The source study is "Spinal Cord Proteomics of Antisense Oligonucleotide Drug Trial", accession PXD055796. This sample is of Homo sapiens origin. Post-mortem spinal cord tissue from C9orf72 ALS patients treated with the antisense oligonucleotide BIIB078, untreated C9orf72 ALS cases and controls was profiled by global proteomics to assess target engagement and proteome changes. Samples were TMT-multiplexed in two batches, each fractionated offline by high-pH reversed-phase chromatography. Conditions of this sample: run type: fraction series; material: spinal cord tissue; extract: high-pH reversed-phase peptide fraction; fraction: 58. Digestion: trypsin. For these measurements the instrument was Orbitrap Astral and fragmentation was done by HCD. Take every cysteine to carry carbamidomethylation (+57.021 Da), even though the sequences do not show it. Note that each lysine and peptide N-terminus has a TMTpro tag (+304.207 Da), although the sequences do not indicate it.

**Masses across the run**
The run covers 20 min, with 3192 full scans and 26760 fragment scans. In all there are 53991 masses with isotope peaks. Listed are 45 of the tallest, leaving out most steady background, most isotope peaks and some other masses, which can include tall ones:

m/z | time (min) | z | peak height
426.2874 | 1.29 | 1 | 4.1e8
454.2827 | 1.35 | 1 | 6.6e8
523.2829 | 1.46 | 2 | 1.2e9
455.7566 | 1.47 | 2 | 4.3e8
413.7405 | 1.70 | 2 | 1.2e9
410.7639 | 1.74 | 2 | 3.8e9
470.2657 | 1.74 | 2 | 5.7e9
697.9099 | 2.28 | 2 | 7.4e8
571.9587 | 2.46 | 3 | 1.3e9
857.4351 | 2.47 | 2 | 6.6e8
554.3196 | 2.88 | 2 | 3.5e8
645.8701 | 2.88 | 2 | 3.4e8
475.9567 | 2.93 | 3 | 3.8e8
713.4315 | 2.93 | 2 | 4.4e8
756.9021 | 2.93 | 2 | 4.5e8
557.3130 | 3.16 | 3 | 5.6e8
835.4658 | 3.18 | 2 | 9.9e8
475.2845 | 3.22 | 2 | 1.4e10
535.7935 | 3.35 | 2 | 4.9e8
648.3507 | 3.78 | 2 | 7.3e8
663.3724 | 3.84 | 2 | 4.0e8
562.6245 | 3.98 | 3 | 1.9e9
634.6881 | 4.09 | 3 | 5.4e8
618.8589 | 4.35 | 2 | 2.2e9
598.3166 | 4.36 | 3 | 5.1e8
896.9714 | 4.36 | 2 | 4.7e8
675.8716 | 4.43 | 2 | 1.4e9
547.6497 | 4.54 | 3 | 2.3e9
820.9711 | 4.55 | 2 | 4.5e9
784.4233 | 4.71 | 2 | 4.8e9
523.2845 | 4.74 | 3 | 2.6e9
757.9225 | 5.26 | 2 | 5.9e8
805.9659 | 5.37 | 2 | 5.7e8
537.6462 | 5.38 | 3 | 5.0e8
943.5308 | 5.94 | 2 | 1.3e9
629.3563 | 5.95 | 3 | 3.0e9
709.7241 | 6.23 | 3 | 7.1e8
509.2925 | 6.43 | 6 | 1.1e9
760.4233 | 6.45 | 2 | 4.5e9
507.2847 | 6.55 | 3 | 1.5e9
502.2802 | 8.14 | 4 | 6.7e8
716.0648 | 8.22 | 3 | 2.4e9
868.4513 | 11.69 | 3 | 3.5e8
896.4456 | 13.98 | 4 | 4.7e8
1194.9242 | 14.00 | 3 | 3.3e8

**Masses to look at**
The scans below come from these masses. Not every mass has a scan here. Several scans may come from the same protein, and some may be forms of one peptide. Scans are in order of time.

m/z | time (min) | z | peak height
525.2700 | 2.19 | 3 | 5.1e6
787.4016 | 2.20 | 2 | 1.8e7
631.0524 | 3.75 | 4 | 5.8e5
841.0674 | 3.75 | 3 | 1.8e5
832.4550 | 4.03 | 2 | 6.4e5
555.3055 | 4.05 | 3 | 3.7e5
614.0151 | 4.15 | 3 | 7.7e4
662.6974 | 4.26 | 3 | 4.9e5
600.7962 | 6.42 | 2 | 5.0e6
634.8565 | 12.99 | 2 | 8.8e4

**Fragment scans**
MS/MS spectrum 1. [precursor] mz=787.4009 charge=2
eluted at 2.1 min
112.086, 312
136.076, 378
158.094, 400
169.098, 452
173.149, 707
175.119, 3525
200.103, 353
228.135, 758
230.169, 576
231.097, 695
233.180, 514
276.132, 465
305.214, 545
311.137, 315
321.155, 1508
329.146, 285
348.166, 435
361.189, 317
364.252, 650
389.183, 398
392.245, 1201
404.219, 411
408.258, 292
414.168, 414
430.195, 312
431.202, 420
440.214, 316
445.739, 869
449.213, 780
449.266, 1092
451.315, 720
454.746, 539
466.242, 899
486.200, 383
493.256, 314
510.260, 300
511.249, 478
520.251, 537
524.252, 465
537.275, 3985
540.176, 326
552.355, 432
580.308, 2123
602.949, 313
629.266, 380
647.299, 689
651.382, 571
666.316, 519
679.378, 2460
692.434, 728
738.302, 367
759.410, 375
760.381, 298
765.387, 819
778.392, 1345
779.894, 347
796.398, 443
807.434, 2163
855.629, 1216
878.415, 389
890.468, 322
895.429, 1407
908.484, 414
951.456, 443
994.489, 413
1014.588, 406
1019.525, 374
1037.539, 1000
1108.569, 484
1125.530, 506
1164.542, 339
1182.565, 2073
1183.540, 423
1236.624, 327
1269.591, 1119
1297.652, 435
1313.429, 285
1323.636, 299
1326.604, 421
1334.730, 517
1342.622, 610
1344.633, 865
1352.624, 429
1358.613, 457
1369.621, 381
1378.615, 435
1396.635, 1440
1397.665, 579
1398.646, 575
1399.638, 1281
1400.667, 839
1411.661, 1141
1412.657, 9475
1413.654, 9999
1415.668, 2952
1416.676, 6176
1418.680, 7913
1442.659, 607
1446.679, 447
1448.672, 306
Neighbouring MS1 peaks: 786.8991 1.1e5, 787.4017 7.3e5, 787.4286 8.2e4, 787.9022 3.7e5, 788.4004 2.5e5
Putative peptide: SGMVQTEAQYR [firm]
Peak identities: 112.086 (R-NH3 immonium), 136.076 (Y immonium), 158.094 (y1-NH3), 175.119 (y1), 305.214 (intact tag), 311.137 (int. EAQ-H2O), 321.155 (y2-NH3), 329.146 (int. EAQ), 364.252 (a1), 392.245 (b1), 430.195 (int. QTEA), 449.213 (y3-NH3), 449.266 (b2), 466.242 (y3), 520.251 (y4-NH3), 537.275 (y4), 580.308 (b3), 651.382 (a4), 666.316 (y5), 679.378 (b4), 778.392 (p-H2O²⁺), 807.434 (b5), 878.415 (y7-NH3), 890.468 (b6-H2O), 895.429 (y7), 908.484 (b6), 994.489 (y8), 1019.525 (b7-H2O), 1037.539 (b7), 1108.569 (b8), 1125.530 (y9), 1164.542 (y10-H2O), 1182.565 (y10), 1236.624 (b9)

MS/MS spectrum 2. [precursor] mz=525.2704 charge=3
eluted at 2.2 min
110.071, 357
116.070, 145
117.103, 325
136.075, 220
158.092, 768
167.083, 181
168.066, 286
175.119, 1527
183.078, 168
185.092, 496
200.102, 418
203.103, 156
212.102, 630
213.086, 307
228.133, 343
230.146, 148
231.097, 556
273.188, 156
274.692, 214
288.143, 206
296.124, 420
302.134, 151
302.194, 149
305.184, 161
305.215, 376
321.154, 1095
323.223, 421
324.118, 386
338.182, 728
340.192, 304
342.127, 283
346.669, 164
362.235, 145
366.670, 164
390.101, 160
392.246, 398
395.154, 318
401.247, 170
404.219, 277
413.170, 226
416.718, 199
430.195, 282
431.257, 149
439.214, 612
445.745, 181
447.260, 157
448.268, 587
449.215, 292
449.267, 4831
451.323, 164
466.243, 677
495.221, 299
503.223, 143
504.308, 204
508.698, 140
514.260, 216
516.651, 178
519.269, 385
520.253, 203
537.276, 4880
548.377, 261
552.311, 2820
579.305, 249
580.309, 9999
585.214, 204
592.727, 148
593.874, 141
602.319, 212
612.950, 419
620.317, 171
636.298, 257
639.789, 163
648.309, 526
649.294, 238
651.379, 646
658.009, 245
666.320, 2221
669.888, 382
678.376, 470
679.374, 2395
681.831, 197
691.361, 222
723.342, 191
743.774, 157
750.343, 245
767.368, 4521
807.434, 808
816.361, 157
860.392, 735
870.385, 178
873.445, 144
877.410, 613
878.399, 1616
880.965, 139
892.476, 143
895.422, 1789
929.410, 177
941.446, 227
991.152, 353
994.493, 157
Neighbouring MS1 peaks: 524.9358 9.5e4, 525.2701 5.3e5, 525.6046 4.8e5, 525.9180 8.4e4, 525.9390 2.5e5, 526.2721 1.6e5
The same neutral mass as scan 1, at another charge and at about the same time. Shared peaks include scan 1's b4, b5, y1, y3, y4, y5, y7 and y8.
Putative peptide: SGMVQTEAQYR [firm]
Peak identities: 136.075 (Y immonium), 158.092 (y1-NH3), 175.119 (y1), 200.102 (int. AQ), 203.103 (int. TE-CO), 213.086 (int. TE-H2O), 228.133 (int. VQ), 231.097 (int. TE), 302.134 (int. TEA), 305.215 (intact tag), 321.154 (y2-NH3), 338.182 (y2), 392.246 (b1), 430.195 (int. QTEA), 431.257 (b2-H2O), 439.214 (y7-H2O²⁺), 449.215 (y3-NH3), 449.267 (b2), 466.243 (y3), 519.269 (p-H2O³⁺), 520.253 (y4-NH3), 537.276 (y4), 552.311 (a3), 580.309 (b3), 648.309 (y5-H2O), 649.294 (y5-NH3), 651.379 (a4), 666.320 (y5), 679.374 (b4), 750.343 (y6-NH3), 767.368 (y6), 807.434 (b5), 877.410 (y7-H2O), 878.399 (y7-NH3), 895.422 (y7), 994.493 (y8)

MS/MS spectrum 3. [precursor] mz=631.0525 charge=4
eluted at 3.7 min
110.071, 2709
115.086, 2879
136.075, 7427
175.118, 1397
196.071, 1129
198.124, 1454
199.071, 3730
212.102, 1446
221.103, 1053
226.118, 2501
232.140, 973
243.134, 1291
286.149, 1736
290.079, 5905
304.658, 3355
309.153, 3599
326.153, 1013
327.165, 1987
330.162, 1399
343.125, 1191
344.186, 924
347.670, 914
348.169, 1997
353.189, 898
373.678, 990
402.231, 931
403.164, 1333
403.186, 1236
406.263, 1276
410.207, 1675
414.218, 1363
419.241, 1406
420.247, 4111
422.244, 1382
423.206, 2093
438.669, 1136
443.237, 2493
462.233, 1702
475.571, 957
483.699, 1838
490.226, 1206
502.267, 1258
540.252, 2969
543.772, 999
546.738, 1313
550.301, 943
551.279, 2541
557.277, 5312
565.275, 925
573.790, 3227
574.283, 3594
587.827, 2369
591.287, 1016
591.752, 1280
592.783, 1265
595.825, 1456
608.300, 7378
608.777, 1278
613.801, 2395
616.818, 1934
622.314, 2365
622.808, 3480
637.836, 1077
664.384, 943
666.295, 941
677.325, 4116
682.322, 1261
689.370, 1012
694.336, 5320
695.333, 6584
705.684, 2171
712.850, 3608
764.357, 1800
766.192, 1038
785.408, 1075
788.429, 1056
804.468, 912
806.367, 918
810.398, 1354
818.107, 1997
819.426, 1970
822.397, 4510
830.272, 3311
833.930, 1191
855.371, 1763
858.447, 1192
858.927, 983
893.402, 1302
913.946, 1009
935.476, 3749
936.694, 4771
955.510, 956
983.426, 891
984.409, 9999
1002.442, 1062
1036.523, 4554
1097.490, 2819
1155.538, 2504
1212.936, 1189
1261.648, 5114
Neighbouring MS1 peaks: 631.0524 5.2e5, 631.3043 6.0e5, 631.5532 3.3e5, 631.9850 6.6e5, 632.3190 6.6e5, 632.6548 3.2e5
Putative peptide: DMGSCEIYPQTIQHNPNGR [firm]
Peak identities: 110.071 (H immonium), 136.075 (Y immonium), 175.118 (y1), 198.124 (int. PQ-CO), 212.102 (int. NP), 226.118 (int. PQ), 232.140 (y2), 243.134 (int. EI), 290.079 (int. CE), 309.153 (int. PQT-H2O), 327.165 (int. PQT), 347.670 (y6²⁺), 403.164 (int. CEI), 403.186 (y7-NH3²⁺), 420.247 (b1), 443.237 (y4), 475.571 (y12³⁺), 490.226 (int. YPQT), 502.267 (int. IYPQ), 540.252 (y5-NH3), 551.279 (b2), 557.277 (y5), 573.790 (y10-H2O²⁺), 574.283 (y10-NH3²⁺), 608.300 (b3), 622.314 (y11-H2O²⁺), 622.808 (y11-NH3²⁺), 677.325 (b4-H2O), 694.336 (y6), 695.333 (b4), 712.850 (y12²⁺), 822.397 (y7), 833.930 (y14²⁺), 855.371 (b5), 913.946 (y15²⁺), 935.476 (y8), 984.409 (b6), 1036.523 (y9), 1097.490 (b7), 1261.648 (y11)

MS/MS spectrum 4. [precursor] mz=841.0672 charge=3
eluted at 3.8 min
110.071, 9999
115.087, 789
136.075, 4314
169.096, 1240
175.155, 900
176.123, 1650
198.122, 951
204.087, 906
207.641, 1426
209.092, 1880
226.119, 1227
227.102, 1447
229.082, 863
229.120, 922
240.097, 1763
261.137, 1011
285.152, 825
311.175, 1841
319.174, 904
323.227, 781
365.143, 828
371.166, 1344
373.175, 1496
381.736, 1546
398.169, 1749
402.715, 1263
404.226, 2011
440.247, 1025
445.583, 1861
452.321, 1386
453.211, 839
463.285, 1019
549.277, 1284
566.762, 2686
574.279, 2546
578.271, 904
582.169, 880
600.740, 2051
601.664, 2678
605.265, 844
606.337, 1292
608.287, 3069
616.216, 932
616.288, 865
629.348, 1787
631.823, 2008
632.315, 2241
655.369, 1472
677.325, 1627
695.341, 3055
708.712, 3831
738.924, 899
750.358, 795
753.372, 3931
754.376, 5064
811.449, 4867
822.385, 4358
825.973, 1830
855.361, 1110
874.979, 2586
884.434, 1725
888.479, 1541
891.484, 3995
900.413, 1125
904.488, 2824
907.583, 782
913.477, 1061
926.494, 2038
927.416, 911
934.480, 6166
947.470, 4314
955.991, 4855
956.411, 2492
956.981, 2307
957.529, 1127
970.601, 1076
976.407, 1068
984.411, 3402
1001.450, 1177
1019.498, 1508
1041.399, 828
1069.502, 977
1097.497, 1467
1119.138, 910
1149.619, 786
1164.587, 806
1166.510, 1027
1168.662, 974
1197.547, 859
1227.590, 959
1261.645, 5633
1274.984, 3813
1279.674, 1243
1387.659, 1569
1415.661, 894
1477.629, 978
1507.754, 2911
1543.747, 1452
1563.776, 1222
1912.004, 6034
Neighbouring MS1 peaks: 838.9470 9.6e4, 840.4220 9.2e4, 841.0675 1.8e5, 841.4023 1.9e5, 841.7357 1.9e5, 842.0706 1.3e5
The same neutral mass as scan 3, at another charge and at about the same time. Recurring here: that scan's b4, b5, b6, b7 and y11.
Putative peptide: DMGSCEIYPQTIQHNPNGR [good]
Peak identities: 110.071 (H immonium), 136.075 (Y immonium), 574.279 (y10-NH3²⁺), 677.325 (b4-H2O), 695.341 (b4), 855.361 (b5), 956.411 (a6), 984.411 (b6), 1019.498 (y9-NH3), 1069.502 (a7), 1097.497 (b7), 1164.587 (y10), 1261.645 (y11)

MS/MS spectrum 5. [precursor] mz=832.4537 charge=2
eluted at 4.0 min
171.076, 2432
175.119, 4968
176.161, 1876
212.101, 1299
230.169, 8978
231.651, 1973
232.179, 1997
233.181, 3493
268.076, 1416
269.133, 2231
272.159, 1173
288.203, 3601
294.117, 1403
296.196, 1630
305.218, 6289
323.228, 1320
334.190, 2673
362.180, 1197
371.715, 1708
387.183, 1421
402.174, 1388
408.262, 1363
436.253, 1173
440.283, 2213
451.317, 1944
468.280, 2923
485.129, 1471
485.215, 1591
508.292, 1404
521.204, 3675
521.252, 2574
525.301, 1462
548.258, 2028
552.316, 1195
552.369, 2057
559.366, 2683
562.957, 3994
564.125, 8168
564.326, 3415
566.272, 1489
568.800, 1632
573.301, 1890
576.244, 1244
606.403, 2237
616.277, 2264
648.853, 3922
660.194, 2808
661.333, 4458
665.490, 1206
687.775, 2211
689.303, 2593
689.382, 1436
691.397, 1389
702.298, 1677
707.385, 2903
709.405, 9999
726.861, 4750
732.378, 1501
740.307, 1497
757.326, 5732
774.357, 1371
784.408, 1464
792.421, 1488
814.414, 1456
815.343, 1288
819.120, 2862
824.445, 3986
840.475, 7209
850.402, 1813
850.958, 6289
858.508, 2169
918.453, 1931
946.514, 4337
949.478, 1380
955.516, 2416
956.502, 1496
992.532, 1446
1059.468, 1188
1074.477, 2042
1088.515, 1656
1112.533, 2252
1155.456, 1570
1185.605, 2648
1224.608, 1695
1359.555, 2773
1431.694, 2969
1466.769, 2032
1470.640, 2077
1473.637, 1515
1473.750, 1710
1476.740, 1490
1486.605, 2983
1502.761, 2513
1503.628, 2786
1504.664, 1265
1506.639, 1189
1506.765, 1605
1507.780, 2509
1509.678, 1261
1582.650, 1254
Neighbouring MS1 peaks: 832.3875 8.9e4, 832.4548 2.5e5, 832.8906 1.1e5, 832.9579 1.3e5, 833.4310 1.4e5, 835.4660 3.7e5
Putative peptide: YGTTLDEEK [good]
Peak identities: 305.218 (intact tag), 440.283 (a1), 451.317 (y1), 468.280 (b1), 525.301 (b2), 691.397 (y3-H2O), 709.405 (y3), 824.445 (y4), 840.475 (b5), 955.516 (b6)

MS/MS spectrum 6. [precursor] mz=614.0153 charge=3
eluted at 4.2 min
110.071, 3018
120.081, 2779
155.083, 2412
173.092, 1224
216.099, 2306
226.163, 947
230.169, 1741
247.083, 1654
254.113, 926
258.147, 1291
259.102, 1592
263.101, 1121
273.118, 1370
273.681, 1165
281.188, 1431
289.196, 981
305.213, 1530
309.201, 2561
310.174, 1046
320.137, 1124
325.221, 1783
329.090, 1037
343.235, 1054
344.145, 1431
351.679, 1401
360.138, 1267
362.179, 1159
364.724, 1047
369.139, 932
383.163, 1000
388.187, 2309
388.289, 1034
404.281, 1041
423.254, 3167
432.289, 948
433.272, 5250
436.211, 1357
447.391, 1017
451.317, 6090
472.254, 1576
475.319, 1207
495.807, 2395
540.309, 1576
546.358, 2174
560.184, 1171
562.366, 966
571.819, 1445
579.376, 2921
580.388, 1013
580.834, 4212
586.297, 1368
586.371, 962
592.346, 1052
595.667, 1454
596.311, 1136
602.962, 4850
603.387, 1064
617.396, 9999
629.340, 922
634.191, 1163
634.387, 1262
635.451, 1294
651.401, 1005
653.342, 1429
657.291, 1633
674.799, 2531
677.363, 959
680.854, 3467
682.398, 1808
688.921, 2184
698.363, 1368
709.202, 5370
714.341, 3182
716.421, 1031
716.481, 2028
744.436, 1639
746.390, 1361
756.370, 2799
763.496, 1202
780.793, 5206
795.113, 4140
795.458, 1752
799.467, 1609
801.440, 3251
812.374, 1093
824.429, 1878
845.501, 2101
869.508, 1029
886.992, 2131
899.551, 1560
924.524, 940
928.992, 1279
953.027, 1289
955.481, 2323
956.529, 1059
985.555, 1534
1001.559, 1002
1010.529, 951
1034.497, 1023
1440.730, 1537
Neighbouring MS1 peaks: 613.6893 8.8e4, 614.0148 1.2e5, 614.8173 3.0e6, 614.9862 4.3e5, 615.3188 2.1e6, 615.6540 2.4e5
Putative peptide: QLAVEAESEQK [firm]
Peak identities: 226.163 (y1²⁺), 305.213 (intact tag), 433.272 (b1), 451.317 (y1), 546.358 (b2), 579.376 (y2), 617.396 (b3), 795.458 (y4), 845.501 (b5)

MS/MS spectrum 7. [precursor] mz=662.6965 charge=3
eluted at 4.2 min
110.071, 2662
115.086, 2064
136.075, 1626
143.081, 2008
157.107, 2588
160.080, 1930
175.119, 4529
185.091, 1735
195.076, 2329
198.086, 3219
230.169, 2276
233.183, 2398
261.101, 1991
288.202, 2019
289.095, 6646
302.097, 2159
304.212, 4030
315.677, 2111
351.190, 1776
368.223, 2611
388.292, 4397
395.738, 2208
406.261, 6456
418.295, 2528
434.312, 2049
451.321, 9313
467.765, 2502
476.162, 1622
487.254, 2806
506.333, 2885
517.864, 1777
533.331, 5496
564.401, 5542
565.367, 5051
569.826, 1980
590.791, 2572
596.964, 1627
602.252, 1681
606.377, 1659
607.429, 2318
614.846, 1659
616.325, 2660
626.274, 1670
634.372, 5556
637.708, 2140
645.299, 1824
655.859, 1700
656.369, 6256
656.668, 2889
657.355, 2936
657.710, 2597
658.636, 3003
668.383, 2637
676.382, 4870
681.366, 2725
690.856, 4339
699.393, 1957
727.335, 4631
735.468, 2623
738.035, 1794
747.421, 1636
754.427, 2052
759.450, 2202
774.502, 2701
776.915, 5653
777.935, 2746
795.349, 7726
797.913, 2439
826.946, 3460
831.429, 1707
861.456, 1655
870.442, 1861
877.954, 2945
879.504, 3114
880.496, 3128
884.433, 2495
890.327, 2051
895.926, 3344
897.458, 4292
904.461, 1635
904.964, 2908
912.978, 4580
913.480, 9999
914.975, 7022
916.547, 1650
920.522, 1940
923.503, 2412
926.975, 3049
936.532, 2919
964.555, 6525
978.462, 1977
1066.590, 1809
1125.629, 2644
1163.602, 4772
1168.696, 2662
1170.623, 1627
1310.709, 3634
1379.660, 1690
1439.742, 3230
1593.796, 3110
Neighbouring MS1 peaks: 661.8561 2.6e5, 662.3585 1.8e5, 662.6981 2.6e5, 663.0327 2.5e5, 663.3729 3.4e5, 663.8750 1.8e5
Putative peptide: EIEMINESEKR [good]
Peak identities: 157.107 (y1-H2O), 175.119 (y1), 304.212 (y2²⁺), 406.261 (a1), 467.765 (y5-H2O²⁺), 607.429 (y2), 655.859 (y8²⁺), 676.382 (b3), 776.915 (y10²⁺), 920.522 (b5), 1066.590 (y6), 1163.602 (b7), 1310.709 (y8), 1379.660 (b9), 1439.742 (y9)

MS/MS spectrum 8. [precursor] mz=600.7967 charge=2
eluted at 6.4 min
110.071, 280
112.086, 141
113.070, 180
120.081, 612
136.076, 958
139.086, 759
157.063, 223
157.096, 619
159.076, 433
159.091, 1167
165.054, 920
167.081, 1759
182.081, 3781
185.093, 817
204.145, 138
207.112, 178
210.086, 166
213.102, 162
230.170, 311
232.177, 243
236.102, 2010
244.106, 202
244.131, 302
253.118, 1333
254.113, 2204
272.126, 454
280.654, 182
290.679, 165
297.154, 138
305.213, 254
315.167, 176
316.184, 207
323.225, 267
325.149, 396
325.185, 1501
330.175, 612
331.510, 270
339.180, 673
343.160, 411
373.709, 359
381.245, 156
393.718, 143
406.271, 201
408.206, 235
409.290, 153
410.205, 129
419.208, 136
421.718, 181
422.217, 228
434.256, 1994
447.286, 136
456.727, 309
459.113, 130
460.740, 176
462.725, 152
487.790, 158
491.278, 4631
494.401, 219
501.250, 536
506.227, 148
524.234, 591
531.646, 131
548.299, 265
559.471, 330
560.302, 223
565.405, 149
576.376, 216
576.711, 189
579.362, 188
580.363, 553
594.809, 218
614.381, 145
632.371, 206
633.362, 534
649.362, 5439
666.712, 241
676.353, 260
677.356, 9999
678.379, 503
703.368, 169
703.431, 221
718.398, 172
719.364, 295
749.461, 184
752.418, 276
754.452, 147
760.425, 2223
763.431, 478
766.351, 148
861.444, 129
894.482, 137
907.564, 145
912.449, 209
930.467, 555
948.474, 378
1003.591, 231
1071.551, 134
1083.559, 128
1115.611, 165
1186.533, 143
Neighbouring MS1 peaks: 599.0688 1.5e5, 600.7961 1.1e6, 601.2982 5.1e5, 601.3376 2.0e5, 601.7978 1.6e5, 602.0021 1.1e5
Putative peptide: EGWPSSAY [firm]
Peak identities: 136.076 (Y immonium), 157.096 (int. PS-CO), 159.076 (int. SA), 159.091 (W immonium), 167.081 (int. PS-H2O), 182.081 (y1), 185.093 (int. PS), 244.106 (int. GW), 253.118 (y2), 254.113 (int. PSS-H2O), 272.126 (int. PSS), 305.213 (intact tag), 343.160 (int. PSSA), 434.256 (b1), 491.278 (b2), 506.227 (y5-H2O), 524.234 (y5), 649.362 (a3), 677.356 (b3), 861.444 (b5), 930.467 (b6-H2O), 948.474 (b6)

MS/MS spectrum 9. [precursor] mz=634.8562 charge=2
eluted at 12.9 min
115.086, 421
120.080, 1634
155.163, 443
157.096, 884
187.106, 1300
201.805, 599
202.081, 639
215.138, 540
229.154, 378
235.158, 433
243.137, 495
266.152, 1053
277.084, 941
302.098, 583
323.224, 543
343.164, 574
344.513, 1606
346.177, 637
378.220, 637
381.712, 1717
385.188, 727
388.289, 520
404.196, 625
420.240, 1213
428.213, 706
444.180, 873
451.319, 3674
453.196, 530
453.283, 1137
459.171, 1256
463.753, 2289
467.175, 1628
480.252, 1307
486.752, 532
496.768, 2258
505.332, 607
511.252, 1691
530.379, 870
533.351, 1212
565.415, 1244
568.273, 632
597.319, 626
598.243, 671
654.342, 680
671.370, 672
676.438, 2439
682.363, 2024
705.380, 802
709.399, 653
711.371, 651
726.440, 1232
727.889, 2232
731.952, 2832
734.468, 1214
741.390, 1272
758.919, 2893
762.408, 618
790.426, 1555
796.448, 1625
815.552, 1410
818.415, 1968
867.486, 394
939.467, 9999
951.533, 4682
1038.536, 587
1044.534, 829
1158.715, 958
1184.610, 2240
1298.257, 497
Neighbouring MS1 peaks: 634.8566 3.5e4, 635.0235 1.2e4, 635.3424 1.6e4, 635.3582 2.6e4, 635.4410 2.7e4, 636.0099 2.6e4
Putative peptide: EYGGLDVLV [tentative]
Peak identities: 597.319 (b2), 654.342 (b3), 711.371 (b4), 939.467 (b6), 1038.536 (b7)

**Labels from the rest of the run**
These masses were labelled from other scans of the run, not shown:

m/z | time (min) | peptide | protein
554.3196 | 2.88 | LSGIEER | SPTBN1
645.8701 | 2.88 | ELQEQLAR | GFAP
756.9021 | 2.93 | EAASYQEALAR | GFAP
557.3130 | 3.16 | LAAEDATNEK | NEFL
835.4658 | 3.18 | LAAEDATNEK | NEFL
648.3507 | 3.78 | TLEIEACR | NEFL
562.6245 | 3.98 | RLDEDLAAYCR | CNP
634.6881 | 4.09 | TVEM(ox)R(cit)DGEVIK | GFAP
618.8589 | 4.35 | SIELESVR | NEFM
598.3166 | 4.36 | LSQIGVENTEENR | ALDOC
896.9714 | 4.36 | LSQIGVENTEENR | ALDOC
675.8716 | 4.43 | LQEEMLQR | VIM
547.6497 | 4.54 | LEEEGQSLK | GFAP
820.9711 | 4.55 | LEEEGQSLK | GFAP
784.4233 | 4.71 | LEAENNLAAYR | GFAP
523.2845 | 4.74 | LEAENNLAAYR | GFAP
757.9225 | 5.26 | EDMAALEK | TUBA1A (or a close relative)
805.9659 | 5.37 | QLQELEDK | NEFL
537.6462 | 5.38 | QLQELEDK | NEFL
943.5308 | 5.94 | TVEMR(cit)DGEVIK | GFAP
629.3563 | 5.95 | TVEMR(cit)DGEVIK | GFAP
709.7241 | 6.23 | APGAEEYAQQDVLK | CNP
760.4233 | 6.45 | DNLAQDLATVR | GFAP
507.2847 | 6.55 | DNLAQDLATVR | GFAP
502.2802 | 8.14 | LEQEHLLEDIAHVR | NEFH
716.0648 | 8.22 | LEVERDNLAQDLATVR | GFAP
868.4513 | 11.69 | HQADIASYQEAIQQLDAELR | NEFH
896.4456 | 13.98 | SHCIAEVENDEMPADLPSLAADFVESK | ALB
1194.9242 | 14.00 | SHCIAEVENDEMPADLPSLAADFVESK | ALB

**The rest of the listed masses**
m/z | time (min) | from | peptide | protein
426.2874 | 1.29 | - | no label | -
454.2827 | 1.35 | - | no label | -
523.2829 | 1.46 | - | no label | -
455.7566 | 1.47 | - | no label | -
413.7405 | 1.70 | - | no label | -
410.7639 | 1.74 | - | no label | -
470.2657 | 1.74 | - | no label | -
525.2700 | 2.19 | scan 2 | SGMVQTEAQYR | PTPN11
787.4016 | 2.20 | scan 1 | SGMVQTEAQYR | PTPN11
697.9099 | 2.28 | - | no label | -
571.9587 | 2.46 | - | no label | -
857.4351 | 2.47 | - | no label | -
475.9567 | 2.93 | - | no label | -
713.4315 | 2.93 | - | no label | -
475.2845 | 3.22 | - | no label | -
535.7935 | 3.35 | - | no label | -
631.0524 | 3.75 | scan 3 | DMGSCEIYPQTIQHNPNGR | COPB2
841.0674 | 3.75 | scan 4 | DMGSCEIYPQTIQHNPNGR | COPB2
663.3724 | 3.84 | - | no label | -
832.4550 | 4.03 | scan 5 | YGTTLDEEK | TENM4
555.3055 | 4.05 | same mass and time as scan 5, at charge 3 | YGTTLDEEK | TENM4
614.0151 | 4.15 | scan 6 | QLAVEAESEQK | COPB2
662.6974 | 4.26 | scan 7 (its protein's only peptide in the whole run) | EIEMINESEKR | PIK3C3 (rests on one peptide)
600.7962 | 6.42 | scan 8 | EGWPSSAY | CBR1
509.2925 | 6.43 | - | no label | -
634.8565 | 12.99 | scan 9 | EYGGLDVLV (only a guess) | CBR1, if the peptide is right

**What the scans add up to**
- Scans 3, 4 and 6: 2 peptides of Coatomer subunit beta' (COPB2, P35606). These scans cover residues 347-365 and 659-669 of its 906 residues.